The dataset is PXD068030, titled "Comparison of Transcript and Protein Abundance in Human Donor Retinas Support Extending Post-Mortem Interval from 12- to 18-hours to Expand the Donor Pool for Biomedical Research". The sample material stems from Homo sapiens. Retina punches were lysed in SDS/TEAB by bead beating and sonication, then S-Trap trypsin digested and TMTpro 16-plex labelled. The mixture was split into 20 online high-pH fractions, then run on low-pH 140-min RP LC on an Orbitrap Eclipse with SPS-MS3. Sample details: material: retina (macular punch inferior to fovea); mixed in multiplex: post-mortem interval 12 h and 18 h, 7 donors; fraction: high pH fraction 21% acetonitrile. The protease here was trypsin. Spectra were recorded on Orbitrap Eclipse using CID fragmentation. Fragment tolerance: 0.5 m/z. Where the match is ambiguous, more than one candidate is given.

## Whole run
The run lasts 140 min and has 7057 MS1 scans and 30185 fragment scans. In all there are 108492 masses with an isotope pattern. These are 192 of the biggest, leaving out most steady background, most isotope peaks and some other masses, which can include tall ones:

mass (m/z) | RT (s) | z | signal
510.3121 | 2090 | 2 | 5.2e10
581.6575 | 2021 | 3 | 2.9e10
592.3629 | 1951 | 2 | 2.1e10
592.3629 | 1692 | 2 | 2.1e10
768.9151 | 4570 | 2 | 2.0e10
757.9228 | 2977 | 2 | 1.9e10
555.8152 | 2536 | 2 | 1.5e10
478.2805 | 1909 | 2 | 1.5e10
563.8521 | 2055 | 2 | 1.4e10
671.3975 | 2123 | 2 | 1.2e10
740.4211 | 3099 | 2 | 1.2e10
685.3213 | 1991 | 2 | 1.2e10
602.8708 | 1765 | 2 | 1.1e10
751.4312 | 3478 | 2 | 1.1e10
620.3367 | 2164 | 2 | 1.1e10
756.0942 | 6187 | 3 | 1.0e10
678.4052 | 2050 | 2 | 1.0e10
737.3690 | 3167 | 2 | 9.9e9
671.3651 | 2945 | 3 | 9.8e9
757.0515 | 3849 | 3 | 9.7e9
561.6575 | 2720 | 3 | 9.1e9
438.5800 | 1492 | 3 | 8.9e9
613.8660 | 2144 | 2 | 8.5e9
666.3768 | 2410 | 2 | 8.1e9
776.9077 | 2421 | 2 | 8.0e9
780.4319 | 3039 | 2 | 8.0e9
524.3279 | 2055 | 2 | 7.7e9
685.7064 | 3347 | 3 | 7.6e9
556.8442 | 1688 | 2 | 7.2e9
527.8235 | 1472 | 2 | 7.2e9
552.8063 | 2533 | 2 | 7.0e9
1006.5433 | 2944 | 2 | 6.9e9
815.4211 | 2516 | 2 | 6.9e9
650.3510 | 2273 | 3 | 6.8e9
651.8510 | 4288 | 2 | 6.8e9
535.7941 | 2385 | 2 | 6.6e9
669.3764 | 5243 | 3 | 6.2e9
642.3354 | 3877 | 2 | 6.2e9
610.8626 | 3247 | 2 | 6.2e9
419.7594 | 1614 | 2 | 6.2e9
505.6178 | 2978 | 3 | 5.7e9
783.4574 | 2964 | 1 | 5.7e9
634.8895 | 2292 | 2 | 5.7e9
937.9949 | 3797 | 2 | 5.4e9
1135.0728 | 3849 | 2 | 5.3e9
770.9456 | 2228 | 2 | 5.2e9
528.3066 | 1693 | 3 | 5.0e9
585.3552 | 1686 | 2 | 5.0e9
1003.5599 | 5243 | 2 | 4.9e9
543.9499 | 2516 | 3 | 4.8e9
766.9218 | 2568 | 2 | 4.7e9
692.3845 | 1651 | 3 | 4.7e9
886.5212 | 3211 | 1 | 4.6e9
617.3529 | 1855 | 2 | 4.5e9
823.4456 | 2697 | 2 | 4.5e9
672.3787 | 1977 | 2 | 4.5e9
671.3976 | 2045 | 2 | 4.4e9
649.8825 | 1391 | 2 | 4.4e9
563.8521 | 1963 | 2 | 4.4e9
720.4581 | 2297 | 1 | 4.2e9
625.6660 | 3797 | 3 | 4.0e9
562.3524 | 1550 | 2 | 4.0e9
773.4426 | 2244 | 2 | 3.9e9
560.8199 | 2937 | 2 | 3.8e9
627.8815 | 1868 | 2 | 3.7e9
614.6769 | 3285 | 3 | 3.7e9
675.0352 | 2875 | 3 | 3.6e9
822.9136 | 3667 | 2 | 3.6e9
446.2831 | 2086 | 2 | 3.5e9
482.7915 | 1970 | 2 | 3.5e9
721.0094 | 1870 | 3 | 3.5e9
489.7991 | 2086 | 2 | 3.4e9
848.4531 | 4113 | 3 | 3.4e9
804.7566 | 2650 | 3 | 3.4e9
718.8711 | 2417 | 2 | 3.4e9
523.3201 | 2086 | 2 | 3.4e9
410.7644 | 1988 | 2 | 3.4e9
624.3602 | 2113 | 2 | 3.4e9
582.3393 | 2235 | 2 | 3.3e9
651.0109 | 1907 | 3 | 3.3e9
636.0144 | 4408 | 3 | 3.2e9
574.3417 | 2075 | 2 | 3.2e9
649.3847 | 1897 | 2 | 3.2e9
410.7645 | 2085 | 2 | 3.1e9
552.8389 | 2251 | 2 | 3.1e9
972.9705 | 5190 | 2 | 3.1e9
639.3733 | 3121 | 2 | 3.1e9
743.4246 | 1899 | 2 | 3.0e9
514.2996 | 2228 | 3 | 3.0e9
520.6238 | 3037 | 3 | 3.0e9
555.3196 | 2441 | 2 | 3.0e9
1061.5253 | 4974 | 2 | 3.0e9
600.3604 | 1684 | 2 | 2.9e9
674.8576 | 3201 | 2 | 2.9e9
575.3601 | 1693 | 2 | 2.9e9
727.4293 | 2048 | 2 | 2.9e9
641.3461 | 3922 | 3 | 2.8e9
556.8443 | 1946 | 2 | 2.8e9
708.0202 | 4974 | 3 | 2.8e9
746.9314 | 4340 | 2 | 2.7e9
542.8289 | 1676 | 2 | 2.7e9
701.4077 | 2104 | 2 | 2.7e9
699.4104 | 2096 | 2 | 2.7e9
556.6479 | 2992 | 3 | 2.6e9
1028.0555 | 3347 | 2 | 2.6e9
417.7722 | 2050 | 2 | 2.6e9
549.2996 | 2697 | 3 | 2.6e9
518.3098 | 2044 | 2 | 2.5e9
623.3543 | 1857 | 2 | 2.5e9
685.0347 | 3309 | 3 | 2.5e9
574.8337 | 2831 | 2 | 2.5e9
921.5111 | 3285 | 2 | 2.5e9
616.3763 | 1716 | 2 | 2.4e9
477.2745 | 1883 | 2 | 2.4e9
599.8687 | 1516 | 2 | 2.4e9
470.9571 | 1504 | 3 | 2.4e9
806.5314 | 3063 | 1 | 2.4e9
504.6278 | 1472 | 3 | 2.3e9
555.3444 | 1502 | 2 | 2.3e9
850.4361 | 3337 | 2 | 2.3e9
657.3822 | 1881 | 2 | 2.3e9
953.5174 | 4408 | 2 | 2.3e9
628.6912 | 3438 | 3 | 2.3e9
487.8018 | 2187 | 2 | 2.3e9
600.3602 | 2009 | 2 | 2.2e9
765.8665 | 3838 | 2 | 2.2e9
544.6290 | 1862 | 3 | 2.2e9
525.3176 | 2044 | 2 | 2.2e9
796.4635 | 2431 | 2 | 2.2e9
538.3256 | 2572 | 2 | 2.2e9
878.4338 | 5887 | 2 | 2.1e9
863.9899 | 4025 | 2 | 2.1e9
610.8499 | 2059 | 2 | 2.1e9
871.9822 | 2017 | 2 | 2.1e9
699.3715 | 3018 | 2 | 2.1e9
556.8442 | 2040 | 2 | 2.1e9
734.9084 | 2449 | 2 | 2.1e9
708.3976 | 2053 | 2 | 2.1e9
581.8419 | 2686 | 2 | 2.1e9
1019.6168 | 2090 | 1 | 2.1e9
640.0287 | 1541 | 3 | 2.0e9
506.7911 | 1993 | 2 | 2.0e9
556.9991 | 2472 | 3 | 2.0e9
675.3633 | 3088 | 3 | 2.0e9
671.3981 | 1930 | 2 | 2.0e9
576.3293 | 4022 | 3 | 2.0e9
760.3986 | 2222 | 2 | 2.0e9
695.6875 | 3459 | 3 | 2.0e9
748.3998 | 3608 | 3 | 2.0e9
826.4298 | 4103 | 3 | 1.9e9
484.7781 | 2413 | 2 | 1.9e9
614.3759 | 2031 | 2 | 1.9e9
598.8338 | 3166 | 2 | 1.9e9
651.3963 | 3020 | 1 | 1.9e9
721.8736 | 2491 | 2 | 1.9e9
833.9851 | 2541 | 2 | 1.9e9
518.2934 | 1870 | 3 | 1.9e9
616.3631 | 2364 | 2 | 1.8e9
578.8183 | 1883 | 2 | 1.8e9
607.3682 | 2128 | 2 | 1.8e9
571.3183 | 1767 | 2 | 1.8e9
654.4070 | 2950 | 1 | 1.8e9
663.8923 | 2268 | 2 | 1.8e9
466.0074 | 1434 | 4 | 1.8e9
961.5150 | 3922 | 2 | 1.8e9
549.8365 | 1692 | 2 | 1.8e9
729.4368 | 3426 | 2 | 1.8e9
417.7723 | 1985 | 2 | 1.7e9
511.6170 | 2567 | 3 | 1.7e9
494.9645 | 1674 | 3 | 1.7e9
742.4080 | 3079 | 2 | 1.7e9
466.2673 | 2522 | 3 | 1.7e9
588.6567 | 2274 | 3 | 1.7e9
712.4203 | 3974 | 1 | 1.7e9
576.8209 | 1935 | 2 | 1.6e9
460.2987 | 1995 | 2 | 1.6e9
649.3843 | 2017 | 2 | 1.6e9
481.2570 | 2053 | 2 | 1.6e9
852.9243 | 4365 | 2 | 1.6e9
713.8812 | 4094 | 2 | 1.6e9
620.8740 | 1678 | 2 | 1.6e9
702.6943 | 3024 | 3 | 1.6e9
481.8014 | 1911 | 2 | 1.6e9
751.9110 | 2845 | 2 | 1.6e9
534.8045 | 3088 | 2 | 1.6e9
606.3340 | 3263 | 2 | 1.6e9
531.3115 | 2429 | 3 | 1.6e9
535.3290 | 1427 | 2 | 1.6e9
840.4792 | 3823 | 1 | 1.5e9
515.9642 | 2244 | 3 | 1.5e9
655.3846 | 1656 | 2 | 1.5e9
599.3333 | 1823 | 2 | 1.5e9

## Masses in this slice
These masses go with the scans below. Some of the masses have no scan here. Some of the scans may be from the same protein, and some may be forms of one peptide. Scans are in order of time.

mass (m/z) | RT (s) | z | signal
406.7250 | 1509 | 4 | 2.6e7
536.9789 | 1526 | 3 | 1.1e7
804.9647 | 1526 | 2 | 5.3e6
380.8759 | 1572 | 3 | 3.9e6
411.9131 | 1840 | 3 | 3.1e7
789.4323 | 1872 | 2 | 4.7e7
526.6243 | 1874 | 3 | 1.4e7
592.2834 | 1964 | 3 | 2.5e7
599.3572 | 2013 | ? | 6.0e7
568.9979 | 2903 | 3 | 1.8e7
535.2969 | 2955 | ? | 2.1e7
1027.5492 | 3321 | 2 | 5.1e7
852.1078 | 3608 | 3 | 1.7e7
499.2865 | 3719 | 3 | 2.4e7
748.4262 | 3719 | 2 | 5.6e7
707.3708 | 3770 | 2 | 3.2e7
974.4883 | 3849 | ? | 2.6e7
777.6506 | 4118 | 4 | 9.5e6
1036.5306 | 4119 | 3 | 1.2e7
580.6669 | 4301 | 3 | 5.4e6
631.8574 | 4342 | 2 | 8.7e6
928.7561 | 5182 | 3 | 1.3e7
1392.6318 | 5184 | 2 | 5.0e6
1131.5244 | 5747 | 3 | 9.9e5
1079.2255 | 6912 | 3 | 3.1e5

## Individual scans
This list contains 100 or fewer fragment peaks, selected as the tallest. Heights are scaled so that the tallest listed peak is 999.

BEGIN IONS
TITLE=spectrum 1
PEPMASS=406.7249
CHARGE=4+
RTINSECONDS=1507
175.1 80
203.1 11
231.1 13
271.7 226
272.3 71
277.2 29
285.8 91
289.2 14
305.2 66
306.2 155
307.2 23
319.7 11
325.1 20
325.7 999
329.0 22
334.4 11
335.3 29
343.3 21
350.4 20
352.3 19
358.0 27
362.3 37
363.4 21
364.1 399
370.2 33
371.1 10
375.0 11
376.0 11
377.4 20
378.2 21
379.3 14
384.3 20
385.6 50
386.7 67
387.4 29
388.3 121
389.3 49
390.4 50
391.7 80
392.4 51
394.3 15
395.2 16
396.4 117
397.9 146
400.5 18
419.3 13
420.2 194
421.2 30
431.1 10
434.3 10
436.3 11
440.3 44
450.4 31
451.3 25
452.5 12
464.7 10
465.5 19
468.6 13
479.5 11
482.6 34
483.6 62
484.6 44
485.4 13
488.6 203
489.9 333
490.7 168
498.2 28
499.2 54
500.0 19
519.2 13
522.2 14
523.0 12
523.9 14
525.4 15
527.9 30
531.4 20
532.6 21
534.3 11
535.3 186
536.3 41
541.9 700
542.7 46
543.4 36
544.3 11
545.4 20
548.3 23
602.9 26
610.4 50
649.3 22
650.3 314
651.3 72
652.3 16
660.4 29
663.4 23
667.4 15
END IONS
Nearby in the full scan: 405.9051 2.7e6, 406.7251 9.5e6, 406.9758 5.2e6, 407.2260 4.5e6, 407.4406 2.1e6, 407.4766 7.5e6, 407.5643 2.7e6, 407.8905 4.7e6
Candidate: (tmtpro)-DDDK(tmtpro)HVMR
Match probability: 99%
Alternatives: none close
Protein: Coiled-coil domain-containing protein 124 (CCDC124, Q96CT7)
Peak labels: y1 at 175.1, y4 2+ at 271.7, y2 at 306.2, y5 3+ or b3 2+ at 325.7, y6 3+ at 364.1, y3-NH3 at 388.3, b1 at 420.2, b1 isotope at 421.2, b2 at 535.3, b4 2+ at 541.9, b3 at 650.3, b3 isotope at 651.3

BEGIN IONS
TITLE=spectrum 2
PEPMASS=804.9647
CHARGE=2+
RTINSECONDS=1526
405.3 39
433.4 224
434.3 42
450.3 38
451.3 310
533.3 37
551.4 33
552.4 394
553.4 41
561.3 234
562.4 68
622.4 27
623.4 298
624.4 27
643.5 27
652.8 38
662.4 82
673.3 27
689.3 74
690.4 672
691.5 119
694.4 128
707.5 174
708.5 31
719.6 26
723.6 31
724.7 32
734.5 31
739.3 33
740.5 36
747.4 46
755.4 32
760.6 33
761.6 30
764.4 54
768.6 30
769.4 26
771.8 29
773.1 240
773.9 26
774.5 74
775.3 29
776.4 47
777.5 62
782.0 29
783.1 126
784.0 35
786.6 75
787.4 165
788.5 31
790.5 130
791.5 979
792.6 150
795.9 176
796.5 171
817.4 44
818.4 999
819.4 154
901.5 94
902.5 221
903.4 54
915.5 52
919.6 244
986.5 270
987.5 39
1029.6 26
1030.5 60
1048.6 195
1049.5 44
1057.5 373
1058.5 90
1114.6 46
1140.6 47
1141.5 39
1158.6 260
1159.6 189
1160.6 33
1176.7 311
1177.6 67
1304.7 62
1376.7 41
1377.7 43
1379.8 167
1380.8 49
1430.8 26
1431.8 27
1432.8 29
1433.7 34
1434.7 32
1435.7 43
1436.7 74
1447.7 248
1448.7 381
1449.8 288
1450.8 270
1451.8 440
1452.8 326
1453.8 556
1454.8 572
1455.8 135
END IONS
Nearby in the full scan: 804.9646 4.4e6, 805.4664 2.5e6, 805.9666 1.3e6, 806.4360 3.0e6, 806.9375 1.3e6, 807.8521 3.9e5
Candidate: (tmtpro)-QQEQPAATK(tmtpro)
Match probability: 99%
Alternatives: none close
Protein: Replication factor C subunit 5 (RFC5, P40937)
Peak labels: a1 at 405.3, b1 at 433.4, y1 at 451.3, a2 at 533.3, y2 at 552.4, y2 isotope at 553.4, b2 at 561.3, b2 isotope at 562.4, y3 at 623.4, y3 isotope at 624.4, a3 at 662.4, b3-NH3 at 673.3, b3 at 690.4, b3 isotope at 691.5, y4 at 694.4, y5-NH3 at 774.5, y5-NH3 isotope at 775.3, a4 at 790.5, y5 at 791.5, y5 isotope at 792.6, prec-H2O 2+ at 795.9, b4 at 818.4, b4 isotope at 819.4, y6-H2O at 901.5, y6-NH3 at 902.5, y6-NH3 isotope at 903.4, b5 at 915.5, y6 at 919.6, b6 at 986.5, b6 isotope at 987.5, a7 at 1029.6, y7 at 1048.6, y7 isotope at 1049.5, b7 at 1057.5, b7 isotope at 1058.5, b8-H2O at 1140.6, b8 at 1158.6, y8 at 1176.7, y8 isotope at 1177.6

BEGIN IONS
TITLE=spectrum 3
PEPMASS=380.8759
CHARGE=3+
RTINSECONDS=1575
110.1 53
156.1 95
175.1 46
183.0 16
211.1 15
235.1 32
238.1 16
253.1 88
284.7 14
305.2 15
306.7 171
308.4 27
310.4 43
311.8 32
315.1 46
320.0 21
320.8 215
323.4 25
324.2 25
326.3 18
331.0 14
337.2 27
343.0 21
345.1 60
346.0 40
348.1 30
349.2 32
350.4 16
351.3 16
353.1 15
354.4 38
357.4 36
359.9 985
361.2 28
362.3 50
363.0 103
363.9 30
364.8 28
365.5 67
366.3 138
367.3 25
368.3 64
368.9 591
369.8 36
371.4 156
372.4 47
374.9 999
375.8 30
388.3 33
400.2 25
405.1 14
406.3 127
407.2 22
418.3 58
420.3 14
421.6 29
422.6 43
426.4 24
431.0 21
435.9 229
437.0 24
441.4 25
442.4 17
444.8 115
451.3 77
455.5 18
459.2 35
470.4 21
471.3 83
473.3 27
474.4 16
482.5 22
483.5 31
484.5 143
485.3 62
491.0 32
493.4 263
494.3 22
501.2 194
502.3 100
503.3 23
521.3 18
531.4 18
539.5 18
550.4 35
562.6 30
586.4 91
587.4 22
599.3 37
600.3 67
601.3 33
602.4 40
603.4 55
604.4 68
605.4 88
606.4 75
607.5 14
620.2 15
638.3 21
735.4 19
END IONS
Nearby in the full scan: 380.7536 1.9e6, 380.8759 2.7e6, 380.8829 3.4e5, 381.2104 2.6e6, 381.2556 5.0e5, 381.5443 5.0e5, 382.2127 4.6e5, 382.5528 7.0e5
Candidate: (tmtpro)-TPHTFPH
Match probability: 98%
Alternatives: none close
Protein: Pericentriolar material 1 protein (PCM1, Q15154)
Peak labels: immonium H at 110.1, y1 at 156.1, y2 at 253.1, b3 2+ at 320.8, b4 2+ at 371.4, prec-H2O 3+ at 374.9, y3 at 400.2, b1 at 406.3, b1 isotope at 407.2, b5-H2O 2+ at 435.9, b5 2+ at 444.8, b6-H2O 2+ at 484.5, b6 2+ at 493.4, y4 at 501.2, y5 at 638.3

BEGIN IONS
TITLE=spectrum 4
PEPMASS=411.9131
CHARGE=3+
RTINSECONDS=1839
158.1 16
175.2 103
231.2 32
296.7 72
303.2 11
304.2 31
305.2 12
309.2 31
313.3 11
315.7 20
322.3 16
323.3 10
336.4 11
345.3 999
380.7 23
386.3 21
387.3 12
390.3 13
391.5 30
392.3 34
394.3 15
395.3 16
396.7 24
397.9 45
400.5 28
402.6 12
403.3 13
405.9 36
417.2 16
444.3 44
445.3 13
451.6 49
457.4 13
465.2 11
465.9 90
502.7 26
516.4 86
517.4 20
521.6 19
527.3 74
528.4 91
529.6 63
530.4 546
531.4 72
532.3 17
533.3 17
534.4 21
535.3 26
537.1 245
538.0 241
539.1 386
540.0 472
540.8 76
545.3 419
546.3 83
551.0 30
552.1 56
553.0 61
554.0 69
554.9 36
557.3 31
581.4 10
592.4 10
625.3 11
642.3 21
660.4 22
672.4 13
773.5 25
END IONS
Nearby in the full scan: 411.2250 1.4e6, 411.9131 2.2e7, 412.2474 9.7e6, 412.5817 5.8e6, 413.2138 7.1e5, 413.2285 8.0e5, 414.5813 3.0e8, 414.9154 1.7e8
Candidate: (tmtpro)-RLDQLER
Match probability: 99%
Alternatives: none close
Protein: Coiled-coil domain-containing protein 124 (CCDC124, Q96CT7)
Peak labels: y1 at 175.2, y2 at 304.2, b3 2+ at 345.3, b5 2+ at 465.9, y4-NH3 at 528.4, b6 2+ at 530.4, y4 at 545.3, y4 isotope at 546.3, b2-NH3 at 557.3, y5 at 660.4, y6 at 773.5

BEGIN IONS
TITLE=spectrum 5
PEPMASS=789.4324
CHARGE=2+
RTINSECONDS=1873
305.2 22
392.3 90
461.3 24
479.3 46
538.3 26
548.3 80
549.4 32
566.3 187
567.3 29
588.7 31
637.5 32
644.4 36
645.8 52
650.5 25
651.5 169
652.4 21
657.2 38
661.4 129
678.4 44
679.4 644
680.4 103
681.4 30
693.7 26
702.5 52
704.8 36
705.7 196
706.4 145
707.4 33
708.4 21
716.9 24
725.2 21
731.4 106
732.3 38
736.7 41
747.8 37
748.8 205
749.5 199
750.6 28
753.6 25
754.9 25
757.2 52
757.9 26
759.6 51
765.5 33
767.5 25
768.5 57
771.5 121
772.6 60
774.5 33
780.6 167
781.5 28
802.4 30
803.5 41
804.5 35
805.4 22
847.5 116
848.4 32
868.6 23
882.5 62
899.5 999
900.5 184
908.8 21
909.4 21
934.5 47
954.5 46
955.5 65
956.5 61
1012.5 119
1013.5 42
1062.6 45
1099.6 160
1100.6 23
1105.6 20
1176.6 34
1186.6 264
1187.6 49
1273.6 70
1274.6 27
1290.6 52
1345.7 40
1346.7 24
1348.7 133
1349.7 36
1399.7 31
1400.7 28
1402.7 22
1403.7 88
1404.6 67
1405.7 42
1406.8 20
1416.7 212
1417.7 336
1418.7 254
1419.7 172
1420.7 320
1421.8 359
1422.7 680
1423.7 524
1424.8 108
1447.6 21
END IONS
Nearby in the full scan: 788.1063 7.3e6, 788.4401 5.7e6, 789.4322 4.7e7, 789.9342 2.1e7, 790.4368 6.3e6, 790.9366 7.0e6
Candidate: (tmtpro)-SSSLPASQNNLR
Match probability: 99%
Alternatives: none close
Protein: ADP-ribosylation factor-like protein 2-binding protein (ARL2BP, Q9Y2Y0)
Peak labels: b1 at 392.3, b2-H2O at 461.3, b2 at 479.3, a3 at 538.3, b3-H2O at 548.3, b3-H2O isotope at 549.4, b3 at 566.3, b3 isotope at 567.3, y5 at 644.4, a4 at 651.5, b4-H2O at 661.4, b4 at 679.4, b4 isotope at 680.4, y6 at 731.4, y6 isotope at 732.3, prec-H2O 2+ at 780.6, y7 at 802.4, b6 at 847.5, b6 isotope at 848.4, y8-NH3 at 882.5, y8 at 899.5, y8 isotope at 900.5, b7 at 934.5, y9 at 1012.5, y9 isotope at 1013.5, b8 at 1062.6, y10 at 1099.6, y10 isotope at 1100.6, b9 at 1176.6, y11 at 1186.6, y11 isotope at 1187.6, b10-NH3 at 1273.6, b10-NH3 isotope at 1274.6, b10 at 1290.6, b11 at 1403.7, b11 isotope at 1404.6

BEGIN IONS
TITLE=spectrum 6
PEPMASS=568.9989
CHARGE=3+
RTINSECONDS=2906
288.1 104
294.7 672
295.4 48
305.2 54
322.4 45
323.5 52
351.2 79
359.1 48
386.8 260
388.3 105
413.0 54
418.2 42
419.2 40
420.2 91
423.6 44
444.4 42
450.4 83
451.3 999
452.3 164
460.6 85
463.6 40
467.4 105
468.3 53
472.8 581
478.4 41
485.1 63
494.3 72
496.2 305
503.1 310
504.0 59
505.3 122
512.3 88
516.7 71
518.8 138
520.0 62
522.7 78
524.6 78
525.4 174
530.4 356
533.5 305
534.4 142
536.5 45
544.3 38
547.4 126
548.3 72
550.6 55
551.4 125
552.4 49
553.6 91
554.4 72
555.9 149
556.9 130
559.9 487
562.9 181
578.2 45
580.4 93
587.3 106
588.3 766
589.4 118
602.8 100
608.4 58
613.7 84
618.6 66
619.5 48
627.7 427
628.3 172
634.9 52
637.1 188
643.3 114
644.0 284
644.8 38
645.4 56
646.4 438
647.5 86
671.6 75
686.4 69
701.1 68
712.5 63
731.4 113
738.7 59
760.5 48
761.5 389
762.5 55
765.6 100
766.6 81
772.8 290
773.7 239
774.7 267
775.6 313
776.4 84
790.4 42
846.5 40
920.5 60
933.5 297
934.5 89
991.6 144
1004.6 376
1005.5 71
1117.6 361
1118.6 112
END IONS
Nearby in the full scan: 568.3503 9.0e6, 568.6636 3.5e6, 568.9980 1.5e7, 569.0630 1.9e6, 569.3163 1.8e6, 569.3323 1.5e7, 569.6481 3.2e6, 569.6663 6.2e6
Candidate: (tmtpro)-DIIN(deam)GDAIHK(tmtpro)
Match probability: 99%
Alternatives: none close
Protein: Protein SCAI (SCAI, Q8N9R8)
Peak labels: y2 2+ at 294.7, y3 2+ at 351.2, y4 2+ at 386.8, b1 at 420.2, y5 2+ at 444.4, y1 at 451.3, y1 isotope at 452.3, b6 2+ at 467.4, y6 2+ at 472.8, b7 2+ at 503.1, a2 at 505.3, y7 2+ at 530.4, b2 at 533.5, b2 isotope at 534.4, y8 2+ at 587.3, y2 at 588.3, y2 isotope at 589.4, b9 2+ at 627.7, y9 2+ at 643.3, b3 at 646.4, b3 isotope at 647.5, b4 at 761.5, b4 isotope at 762.5, b6 at 933.5, b6 isotope at 934.5, b7 at 1004.6, b7 isotope at 1005.5, b8 at 1117.6, b8 isotope at 1118.6

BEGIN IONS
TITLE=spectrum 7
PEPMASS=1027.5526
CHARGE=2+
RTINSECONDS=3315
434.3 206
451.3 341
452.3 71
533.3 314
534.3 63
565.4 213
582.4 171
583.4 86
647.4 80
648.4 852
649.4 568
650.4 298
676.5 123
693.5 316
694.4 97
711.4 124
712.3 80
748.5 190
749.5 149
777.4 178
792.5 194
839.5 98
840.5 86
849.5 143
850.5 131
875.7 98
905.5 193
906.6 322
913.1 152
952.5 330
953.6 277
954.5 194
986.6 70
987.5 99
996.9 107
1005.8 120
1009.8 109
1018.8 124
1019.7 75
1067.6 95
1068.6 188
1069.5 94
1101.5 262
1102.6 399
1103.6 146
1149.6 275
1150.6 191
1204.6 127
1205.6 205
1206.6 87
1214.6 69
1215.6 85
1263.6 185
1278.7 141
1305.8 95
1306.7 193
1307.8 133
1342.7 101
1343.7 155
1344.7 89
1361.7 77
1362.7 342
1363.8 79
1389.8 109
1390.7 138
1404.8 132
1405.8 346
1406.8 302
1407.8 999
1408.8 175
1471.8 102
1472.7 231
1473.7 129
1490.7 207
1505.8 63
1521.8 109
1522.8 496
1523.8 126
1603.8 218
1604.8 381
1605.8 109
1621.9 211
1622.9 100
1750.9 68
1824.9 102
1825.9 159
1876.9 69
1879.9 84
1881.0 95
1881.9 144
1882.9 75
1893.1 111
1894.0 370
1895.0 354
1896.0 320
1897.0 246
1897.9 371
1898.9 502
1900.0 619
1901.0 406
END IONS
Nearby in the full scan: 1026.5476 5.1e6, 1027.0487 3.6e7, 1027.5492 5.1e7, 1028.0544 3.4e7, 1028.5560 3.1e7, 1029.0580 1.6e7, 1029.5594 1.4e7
Candidate: (tmtpro)-GTADVTHDLQEMK(tmtpro) isolated at M+1
Match probability: 99%
Alternatives: none close
Protein: Solute carrier family 2, facilitated glucose transporter member 1 (SLC2A1, P11166)
Peak labels: y1-NH3 at 434.3, y1 at 451.3, y1 isotope at 452.3, y2-NH3 at 565.4, y2 at 582.4, y2 isotope at 583.4, y3 at 711.4, b5 at 748.5, y4 at 839.5, b6 at 849.5, y5 at 952.5, b7 at 986.6, y6 at 1067.6, b8 at 1101.5, y7 at 1204.6, b9 at 1214.6, y8 at 1305.8, b10 at 1342.7, y9 at 1404.8, b11 at 1471.8

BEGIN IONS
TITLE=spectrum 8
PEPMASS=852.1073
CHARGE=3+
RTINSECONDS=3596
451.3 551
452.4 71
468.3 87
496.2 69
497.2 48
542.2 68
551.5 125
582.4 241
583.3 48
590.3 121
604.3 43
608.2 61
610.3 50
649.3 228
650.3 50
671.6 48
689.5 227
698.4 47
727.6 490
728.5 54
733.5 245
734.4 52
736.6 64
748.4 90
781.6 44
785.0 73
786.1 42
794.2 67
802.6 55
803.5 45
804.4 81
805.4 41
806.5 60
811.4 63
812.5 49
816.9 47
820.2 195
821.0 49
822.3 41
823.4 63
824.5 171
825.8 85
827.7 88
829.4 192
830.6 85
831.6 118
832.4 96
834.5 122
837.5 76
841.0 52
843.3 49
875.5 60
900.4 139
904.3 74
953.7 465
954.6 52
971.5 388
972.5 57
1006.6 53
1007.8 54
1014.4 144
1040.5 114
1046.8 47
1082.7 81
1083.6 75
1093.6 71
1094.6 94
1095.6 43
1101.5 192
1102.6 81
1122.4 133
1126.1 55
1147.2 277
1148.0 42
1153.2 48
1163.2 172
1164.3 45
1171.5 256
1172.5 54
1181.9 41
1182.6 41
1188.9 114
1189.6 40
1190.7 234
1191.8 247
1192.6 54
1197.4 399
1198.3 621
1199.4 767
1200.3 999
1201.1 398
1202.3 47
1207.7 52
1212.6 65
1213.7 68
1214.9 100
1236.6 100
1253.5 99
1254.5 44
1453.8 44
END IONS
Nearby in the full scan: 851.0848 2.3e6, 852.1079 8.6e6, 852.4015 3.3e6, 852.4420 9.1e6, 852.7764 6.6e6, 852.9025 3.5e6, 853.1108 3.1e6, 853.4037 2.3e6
Candidate: (tmtpro)-GTADVTHDLQEMK(tmtpro)EESR
Match probability: 99%
Alternatives: none close
Protein: Solute carrier family 2, facilitated glucose transporter member 1 (SLC2A1, P11166)
Peak labels: b8 2+ at 551.5, b4 at 649.3, b4 isotope at 650.3, y9 2+ at 727.6, b11 2+ at 736.6, b5 at 748.4, y10 2+ at 785.0, y13 2+ at 953.7, b14 2+ at 1082.7, b8 at 1101.5, b8 isotope at 1102.6, b15 2+ at 1147.2, b16 2+ at 1190.7, y7 at 1212.6

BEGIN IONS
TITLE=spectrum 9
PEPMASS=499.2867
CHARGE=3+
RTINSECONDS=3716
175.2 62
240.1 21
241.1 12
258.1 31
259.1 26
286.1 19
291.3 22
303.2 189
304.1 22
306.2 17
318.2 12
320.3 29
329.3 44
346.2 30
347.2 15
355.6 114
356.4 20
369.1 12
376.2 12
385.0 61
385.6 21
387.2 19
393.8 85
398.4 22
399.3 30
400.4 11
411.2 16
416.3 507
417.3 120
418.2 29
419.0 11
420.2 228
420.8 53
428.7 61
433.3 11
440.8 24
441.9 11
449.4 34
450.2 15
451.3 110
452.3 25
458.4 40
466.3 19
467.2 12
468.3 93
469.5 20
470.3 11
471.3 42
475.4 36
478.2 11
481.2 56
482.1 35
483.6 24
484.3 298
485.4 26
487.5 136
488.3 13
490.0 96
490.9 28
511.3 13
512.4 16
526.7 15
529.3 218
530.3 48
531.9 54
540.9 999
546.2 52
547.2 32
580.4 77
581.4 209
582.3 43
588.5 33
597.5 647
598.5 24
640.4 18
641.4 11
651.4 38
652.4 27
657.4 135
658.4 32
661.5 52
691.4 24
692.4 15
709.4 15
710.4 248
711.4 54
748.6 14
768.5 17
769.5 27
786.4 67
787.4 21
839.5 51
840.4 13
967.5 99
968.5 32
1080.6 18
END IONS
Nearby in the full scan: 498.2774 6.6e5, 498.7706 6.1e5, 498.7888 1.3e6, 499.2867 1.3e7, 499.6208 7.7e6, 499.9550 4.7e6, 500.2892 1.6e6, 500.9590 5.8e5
Candidate: (tmtpro)-YIEEQLLQR
Match probability: 99%
Alternatives: none close
Protein: ADP-ribosylation factor-like protein 2-binding protein (ARL2BP, Q9Y2Y0)
Peak labels: y1 at 175.2, y2 at 303.2, y5 2+ at 329.3, b3 2+ at 355.6, y6 2+ at 393.8, y3-NH3 at 399.3, y3-NH3 isotope at 400.4, y3 at 416.3, y3 isotope at 417.3, b4 2+ at 420.2, y7 2+ at 458.4, b1 at 468.3, b5 2+ at 484.3, y4 at 529.3, y4 isotope at 530.3, b6-H2O 2+ at 531.9, b6 2+ at 540.9, b2 at 581.4, b2 isotope at 582.3, b7 2+ at 597.5, y5 at 657.4, y5 isotope at 658.4, b8 2+ at 661.5, b3 at 710.4, b3 isotope at 711.4, y6-NH3 at 769.5, y6 at 786.4, y6 isotope at 787.4, b4 at 839.5, b4 isotope at 840.4, b5 at 967.5, b5 isotope at 968.5, b6 at 1080.6

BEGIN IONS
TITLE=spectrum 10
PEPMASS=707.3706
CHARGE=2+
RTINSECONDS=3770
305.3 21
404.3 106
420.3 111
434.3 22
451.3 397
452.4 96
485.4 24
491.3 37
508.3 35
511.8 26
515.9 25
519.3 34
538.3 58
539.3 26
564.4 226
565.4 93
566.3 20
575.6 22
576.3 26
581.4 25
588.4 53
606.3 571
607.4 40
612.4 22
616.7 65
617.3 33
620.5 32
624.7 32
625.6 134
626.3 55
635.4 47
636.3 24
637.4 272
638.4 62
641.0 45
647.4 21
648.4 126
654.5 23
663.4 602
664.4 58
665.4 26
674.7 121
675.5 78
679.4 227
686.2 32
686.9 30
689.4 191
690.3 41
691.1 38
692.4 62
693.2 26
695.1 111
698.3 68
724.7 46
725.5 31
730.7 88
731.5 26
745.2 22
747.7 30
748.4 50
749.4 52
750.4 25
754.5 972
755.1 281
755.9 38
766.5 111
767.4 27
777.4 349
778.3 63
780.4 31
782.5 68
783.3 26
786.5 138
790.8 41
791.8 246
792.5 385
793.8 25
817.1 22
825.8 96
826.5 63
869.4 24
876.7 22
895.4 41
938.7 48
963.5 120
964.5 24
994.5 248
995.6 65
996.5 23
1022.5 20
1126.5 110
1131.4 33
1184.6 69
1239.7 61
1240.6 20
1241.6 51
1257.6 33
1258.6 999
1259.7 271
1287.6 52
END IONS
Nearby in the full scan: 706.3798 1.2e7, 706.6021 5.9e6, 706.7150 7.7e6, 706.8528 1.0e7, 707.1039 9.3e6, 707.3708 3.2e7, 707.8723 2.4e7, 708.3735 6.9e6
Candidate: (tmtpro)-DVEEWYIR
Match probability: 99%
Alternatives: none close
Peak labels: b1 at 420.3, y3-NH3 at 434.3, y3 at 451.3, y3 isotope at 452.4, a2 at 491.3, b2 at 519.3, y4 at 637.4, y4 isotope at 638.4, b3 at 648.4, y5-H2O at 748.4, y5 at 766.5, y5 isotope at 767.4, b4 at 777.4, b4 isotope at 778.3, y6 at 895.4, b5 at 963.5, b5 isotope at 964.5, y7 at 994.5, y7 isotope at 995.6, b6 at 1126.5, b7 at 1239.7, b7 isotope at 1240.6

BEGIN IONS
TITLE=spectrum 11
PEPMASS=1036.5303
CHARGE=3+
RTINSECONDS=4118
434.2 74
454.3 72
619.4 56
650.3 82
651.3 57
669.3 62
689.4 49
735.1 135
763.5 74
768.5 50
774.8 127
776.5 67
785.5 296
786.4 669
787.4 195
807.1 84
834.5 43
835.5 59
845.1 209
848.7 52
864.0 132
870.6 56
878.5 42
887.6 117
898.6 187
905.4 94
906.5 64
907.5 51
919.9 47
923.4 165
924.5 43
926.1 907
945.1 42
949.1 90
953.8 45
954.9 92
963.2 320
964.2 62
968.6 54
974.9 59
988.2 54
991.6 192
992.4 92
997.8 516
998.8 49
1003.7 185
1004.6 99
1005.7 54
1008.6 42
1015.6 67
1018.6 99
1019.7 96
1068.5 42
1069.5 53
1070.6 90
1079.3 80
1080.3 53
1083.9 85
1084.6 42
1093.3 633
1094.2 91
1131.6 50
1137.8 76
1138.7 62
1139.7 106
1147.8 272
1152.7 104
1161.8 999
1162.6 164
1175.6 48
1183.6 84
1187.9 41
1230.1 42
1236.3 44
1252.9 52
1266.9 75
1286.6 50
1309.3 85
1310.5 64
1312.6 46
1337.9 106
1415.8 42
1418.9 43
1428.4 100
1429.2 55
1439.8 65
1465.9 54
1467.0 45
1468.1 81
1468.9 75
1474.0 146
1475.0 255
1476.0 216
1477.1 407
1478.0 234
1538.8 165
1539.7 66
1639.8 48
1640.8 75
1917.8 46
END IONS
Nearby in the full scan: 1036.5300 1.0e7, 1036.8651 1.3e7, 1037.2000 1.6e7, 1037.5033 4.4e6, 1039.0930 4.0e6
Candidate: (tmtpro)-Q(deam)GGASQSDK(tmtpro)TPEELFHPLGADSQV
Match probability: 95%
Alternatives: none close
Protein: Solute carrier family 2, facilitated glucose transporter member 1 (SLC2A1, P11166)
Peak labels: b1 at 434.2, b4 at 619.4, b9 2+ at 735.1, y8-H2O at 768.5, b16 3+ at 774.8, b10 2+ at 785.5, y8 at 786.4, y8 isotope at 787.4, b17 3+ at 807.1, b6 at 834.5, b18 3+ at 845.1, b19 3+ at 864.0, b20 3+ at 887.6, b12 2+ at 898.6, y9-H2O at 905.4, y9 at 923.4, y9 isotope at 924.5, b21 3+ at 926.1, b22 3+ or b13-NH3 2+ at 954.9, b13 2+ at 963.2, b23 3+ at 997.8, y10 at 1070.6, b15 2+ at 1093.3, y18 2+ at 1137.8, b16-H2O 2+ at 1152.7, b16 2+ at 1161.8, y11 at 1183.6, b18 2+ at 1266.9, y22 2+ at 1309.3, y12 at 1312.6, y23 2+ at 1337.9, y14 at 1538.8, y14 isotope at 1539.7, y15 at 1639.8

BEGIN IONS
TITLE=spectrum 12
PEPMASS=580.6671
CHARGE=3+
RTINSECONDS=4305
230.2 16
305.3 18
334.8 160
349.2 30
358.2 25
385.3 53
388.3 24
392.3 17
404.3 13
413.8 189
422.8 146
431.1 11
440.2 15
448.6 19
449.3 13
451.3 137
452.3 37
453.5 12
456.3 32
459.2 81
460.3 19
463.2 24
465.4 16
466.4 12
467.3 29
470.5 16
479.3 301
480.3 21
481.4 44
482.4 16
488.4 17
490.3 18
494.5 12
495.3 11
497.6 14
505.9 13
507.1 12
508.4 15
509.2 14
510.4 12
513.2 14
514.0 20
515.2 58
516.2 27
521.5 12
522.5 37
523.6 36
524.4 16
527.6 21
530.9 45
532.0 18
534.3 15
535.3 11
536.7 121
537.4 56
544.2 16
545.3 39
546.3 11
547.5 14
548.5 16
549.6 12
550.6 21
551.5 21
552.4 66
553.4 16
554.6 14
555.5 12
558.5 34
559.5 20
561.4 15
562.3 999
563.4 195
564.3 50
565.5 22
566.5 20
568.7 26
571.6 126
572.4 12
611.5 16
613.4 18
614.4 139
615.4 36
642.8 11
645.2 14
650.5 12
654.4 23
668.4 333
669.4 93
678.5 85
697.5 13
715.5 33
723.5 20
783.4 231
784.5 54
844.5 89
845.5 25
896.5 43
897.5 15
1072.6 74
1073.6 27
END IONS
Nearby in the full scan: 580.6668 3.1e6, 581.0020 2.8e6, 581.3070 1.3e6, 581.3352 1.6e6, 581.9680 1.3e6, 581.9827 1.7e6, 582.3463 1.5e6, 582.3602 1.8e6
Candidate: (tmtpro)-PLVTELDPDAPIR
Match probability: 99%
Alternatives: none close
Protein: Nuclear pore complex protein Nup107 (NUP107, P57740)
Peak labels: y6 2+ at 334.8, y3 at 385.3, b5 2+ at 422.8, y4 at 456.3, b6 2+ at 479.3, b7 2+ at 536.7, b3 at 614.4, b3 isotope at 615.4, y6 at 668.4, y6 isotope at 669.4, b10 2+ at 678.5, b4 at 715.5, y7 at 783.4, y7 isotope at 784.5, b5 at 844.5, b5 isotope at 845.5, y8 at 896.5, y8 isotope at 897.5, b7 at 1072.6, b7 isotope at 1073.6

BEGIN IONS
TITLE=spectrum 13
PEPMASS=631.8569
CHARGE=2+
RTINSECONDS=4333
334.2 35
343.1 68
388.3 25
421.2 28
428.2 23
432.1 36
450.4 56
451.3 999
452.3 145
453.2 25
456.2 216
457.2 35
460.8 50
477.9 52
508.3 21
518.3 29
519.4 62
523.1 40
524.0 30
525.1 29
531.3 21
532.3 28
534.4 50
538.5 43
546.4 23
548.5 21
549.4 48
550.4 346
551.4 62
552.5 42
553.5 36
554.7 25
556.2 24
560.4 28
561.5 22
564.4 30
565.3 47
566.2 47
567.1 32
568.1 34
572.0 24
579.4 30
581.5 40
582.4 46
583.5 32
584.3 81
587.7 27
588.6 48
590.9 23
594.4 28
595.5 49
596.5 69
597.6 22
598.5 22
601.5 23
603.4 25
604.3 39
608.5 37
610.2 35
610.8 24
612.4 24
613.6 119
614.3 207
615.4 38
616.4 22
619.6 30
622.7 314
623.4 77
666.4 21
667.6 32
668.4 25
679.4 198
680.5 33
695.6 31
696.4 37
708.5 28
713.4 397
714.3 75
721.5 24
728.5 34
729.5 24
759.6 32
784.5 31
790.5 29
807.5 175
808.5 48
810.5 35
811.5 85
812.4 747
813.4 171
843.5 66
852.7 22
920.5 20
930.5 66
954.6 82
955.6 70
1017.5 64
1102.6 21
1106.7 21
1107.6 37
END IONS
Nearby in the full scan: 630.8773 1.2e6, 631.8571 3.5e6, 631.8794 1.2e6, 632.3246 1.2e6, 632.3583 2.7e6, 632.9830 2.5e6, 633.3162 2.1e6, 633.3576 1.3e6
Candidate: (ac)-LHYQEVK(tmtpro)
Match probability: 95%
Alternatives: none close
Protein: Inter-alpha-trypsin inhibitor heavy chain H2 (ITIH2, P19823)
Peak labels: a3 at 428.2, y1 at 451.3, y1 isotope at 452.3, b3 at 456.2, b3 isotope at 457.2, y2 at 550.4, y2 isotope at 551.4, b4 at 584.3, prec-H2O 2+ at 622.7, y3 at 679.4, y3 isotope at 680.5, b5 at 713.4, b5 isotope at 714.3, y4 at 807.5, y4 isotope at 808.5, b6 at 812.4, b6 isotope at 813.4, y6 at 1107.6

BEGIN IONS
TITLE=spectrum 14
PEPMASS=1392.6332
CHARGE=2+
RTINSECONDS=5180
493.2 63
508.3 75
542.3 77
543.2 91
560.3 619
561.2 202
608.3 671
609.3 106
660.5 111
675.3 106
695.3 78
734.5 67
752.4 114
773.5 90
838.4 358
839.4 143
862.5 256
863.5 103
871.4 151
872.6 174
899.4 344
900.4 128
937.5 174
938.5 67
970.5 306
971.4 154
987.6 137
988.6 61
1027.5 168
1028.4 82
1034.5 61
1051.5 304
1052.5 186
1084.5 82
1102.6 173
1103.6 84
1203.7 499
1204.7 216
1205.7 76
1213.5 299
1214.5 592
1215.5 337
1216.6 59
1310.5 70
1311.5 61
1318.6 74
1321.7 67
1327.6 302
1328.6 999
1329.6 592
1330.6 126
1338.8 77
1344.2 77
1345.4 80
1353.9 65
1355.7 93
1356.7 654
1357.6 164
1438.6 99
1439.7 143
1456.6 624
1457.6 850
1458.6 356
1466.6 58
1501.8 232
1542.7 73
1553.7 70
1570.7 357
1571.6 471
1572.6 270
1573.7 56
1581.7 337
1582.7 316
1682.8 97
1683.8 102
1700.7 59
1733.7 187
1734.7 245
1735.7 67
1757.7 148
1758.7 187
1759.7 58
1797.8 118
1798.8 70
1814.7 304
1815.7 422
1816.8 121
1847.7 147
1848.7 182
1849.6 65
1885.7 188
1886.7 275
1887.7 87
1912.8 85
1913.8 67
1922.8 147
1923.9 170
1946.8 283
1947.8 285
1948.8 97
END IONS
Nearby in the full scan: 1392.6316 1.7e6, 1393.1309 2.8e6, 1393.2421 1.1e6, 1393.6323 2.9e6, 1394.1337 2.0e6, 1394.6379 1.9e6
Candidate: (tmtpro)-GMDSGFAGGEDEIYNVYDQAWR
Match probability: 99%
Alternatives: none close
Protein: SNW domain-containing protein 1 (SNW1, Q13573)
Peak labels: b2 at 493.2, y4-H2O at 542.3, y4-NH3 at 543.2, y4 at 560.3, y4 isotope at 561.2, b3 at 608.3, b3 isotope at 609.3, y5 at 675.3, b4 at 695.3, b5-H2O at 734.5, b5 at 752.4, y6 at 838.4, y6 isotope at 839.4, a6 at 871.4, b6 at 899.4, b6 isotope at 900.4, y7 at 937.5, y7 isotope at 938.5, b7 at 970.5, b7 isotope at 971.4, b8 at 1027.5, b8 isotope at 1028.4, y8-NH3 at 1034.5, y8 at 1051.5, y8 isotope at 1052.5, b9 at 1084.5, b10 at 1213.5, y9 at 1214.5, y9 isotope at 1215.5, y10 at 1327.6, b11 at 1328.6, b11 isotope at 1329.6, y11-NH3 or b12-H2O at 1439.7, y11 at 1456.6, b12 at 1457.6, b12 isotope at 1458.6, a13 at 1542.7, b13 at 1570.7, y12 at 1571.6, y12 isotope at 1572.6, y13-H2O at 1682.8, y13-H2O isotope at 1683.8, y13 at 1700.7, b14 at 1733.7, b14 isotope at 1734.7, y14 at 1757.7, y14 isotope at 1758.7, y15-NH3 at 1797.8, y15-NH3 isotope at 1798.8, y15 at 1814.7, y15 isotope at 1815.7, b15 at 1847.7, b15 isotope at 1848.7, y16 at 1885.7, b16 at 1946.8, b16 isotope at 1947.8

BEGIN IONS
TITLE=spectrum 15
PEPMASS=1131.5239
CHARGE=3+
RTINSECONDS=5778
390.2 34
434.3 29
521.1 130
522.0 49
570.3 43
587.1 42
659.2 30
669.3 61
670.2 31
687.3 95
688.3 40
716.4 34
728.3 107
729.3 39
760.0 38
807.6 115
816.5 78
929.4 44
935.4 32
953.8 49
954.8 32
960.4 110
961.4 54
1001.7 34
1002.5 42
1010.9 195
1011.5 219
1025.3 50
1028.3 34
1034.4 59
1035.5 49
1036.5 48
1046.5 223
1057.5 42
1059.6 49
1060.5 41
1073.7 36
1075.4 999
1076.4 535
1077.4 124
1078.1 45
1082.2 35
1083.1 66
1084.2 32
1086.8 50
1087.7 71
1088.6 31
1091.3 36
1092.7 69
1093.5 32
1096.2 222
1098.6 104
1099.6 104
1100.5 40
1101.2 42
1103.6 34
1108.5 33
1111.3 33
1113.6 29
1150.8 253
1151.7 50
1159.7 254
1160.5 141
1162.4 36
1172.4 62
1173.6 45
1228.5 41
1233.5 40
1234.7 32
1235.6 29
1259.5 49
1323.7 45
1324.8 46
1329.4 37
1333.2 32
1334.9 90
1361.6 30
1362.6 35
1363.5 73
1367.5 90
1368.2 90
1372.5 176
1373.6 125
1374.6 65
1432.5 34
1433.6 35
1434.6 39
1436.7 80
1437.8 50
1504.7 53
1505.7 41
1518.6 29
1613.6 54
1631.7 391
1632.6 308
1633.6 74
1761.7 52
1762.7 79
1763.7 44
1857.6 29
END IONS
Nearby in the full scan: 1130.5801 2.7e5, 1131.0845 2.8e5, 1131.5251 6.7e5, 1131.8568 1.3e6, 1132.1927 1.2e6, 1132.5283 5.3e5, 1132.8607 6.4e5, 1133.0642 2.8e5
Candidate: (tmtpro)-EAQYNN(deam)FSGN(deam)SLPEYPTVPSYPGSGQWP
Match probability: 35%
Alternatives: (tmtpro)-EAQYN(deam)NFSGN(deam)SLPEYPTVPSYPGSGQWP (confidence 35%); (tmtpro)-EAQYN(deam)N(deam)FSGNSLPEYPTVPSYPGSGQWP (confidence 10%); (tmtpro)-EAQ(deam)YNNFSGN(deam)SLPEYPTVPSYPGSGQWP (confidence 5%)
The site of the modification is ambiguous.
Protein: Secretory carrier-associated membrane protein 4 (SCAMP4, Q969E2)
Peak labels, taking the likeliest candidate: b1 at 434.3, y7 at 728.3, y7 isotope at 729.3, y9-H2O at 960.4, b15 2+ at 1010.9, b6 at 1025.3, y10-H2O at 1057.5, b16 2+ at 1059.6, y10 at 1075.4, y10 isotope at 1076.4, b18-H2O 2+ at 1150.8, b18 2+ at 1159.7, b7 at 1172.4, b8 at 1259.5, b21 2+ at 1333.2, y13 at 1372.5, y13 isotope at 1373.6, b11 at 1518.6, b12-H2O at 1613.6, b12 at 1631.7, b12 isotope at 1632.6, y16 at 1761.7

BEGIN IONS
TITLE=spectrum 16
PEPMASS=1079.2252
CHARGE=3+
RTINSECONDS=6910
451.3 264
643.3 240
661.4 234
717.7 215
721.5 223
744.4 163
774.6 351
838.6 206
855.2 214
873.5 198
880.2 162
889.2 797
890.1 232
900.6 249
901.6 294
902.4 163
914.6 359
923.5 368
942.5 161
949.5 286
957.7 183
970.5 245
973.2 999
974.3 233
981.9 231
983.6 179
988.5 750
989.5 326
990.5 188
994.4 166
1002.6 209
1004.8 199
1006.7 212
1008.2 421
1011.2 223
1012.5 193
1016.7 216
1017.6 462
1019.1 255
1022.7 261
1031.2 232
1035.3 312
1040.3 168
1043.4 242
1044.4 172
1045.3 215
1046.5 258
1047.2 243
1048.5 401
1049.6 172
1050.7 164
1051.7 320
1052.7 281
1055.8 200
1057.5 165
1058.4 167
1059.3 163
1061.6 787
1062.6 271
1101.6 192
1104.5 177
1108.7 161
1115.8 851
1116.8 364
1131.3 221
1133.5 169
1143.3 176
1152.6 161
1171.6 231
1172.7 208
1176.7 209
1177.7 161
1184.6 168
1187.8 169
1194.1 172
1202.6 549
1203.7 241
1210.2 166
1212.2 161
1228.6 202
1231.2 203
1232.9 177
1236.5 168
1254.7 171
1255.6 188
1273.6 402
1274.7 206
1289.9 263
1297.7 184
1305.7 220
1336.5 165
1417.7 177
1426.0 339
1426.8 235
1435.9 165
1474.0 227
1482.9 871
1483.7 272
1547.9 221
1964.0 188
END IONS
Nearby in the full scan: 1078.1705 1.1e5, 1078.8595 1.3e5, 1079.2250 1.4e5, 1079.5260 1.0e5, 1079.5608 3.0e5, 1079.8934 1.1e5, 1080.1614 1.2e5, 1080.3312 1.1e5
Candidate: (tmtpro)-VMVDSLVEQEIQTSVATLDETEELPR
Match probability: 99%
Alternatives: none close
Protein: Nuclear pore complex protein Nup107 (NUP107, P57740)
Peak labels: y5 at 643.3, y6 at 744.4, b11 2+ at 774.6, y7 at 873.5, b13-H2O 2+ at 880.2, b13 2+ at 889.2, y16 2+ at 901.6, b14-H2O 2+ at 923.5, b6 at 949.5, b15-H2O 2+ at 973.2, y8 at 988.5, y8 isotope at 989.5, b16 2+ at 1017.6, b7 at 1048.5, b7 isotope at 1049.6, y9 at 1101.6, b18-H2O 2+ at 1115.8, y10-H2O at 1184.6, y10 at 1202.6, y10 isotope at 1203.7, y11 at 1273.6, y11 isotope at 1274.7, b9 at 1305.7, b23 2+ at 1426.0, b24-H2O 2+ at 1474.0, b24 2+ at 1482.9, b11 at 1547.9

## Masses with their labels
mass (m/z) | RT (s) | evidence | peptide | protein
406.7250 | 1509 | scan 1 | (tmtpro)-DDDK(tmtpro)HVMR | CCDC124
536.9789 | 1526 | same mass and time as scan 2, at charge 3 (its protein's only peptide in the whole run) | (tmtpro)-QQEQPAATK(tmtpro) | RFC5 (rests on one peptide)
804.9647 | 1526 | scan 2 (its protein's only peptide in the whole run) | (tmtpro)-QQEQPAATK(tmtpro) | RFC5 (rests on one peptide)
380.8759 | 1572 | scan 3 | (tmtpro)-TPHTFPH | PCM1
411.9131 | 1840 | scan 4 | (tmtpro)-RLDQLER | CCDC124
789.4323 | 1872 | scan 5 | (tmtpro)-SSSLPASQNNLR | ARL2BP
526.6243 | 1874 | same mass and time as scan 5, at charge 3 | (tmtpro)-SSSLPASQNNLR | ARL2BP
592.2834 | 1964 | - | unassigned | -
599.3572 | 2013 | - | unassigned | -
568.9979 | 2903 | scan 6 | (tmtpro)-DIIN(deam)GDAIHK(tmtpro) | SCAI
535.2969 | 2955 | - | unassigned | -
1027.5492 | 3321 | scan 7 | (tmtpro)-GTADVTHDLQEMK(tmtpro) isolated at M+1 | SLC2A1
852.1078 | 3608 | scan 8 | (tmtpro)-GTADVTHDLQEMK(tmtpro)EESR | SLC2A1
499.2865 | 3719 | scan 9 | (tmtpro)-YIEEQLLQR | ARL2BP
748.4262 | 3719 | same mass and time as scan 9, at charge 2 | (tmtpro)-YIEEQLLQR | ARL2BP
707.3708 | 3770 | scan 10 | (tmtpro)-DVEEWYIR | -
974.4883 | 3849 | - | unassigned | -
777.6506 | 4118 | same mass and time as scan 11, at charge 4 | (tmtpro)-Q(deam)GGASQSDK(tmtpro)TPEELFHPLGADSQV | SLC2A1
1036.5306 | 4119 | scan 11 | (tmtpro)-Q(deam)GGASQSDK(tmtpro)TPEELFHPLGADSQV | SLC2A1
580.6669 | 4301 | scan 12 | (tmtpro)-PLVTELDPDAPIR | NUP107
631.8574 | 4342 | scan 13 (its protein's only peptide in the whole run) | (ac)-LHYQEVK(tmtpro) | ITIH2 (rests on one peptide)
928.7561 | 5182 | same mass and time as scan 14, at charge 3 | (tmtpro)-GMDSGFAGGEDEIYNVYDQAWR | SNW1
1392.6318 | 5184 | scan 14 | (tmtpro)-GMDSGFAGGEDEIYNVYDQAWR | SNW1
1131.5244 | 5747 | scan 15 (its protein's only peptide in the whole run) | (tmtpro)-EAQYNN(deam)FSGN(deam)SLPEYPTVPSYPGSGQWP (site uncertain) | SCAMP4 (rests on one peptide)
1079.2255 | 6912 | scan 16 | (tmtpro)-VMVDSLVEQEIQTSVATLDETEELPR | NUP107

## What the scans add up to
- Scans 1 and 4: 2 peptides of Coiled-coil domain-containing protein 124 (CCDC124, Q96CT7). These scans cover residues 41-48 and 60-66 of its 223 residues.
- Scans 5 and 9: 2 peptides of ADP-ribosylation factor-like protein 2-binding protein (ARL2BP, Q9Y2Y0). These scans cover residues 76-84 and 151-162 of its 163 residues.
- Scans 7, 8 and 11: 3 peptides of Solute carrier family 2, facilitated glucose transporter member 1 (SLC2A1, P11166). These scans cover residues 233-249 and 469-492 of its 492 residues.
- Scans 12 and 16: 2 peptides of Nuclear pore complex protein Nup107 (NUP107, P57740). These scans cover residues 318-330 and 455-480 of its 925 residues.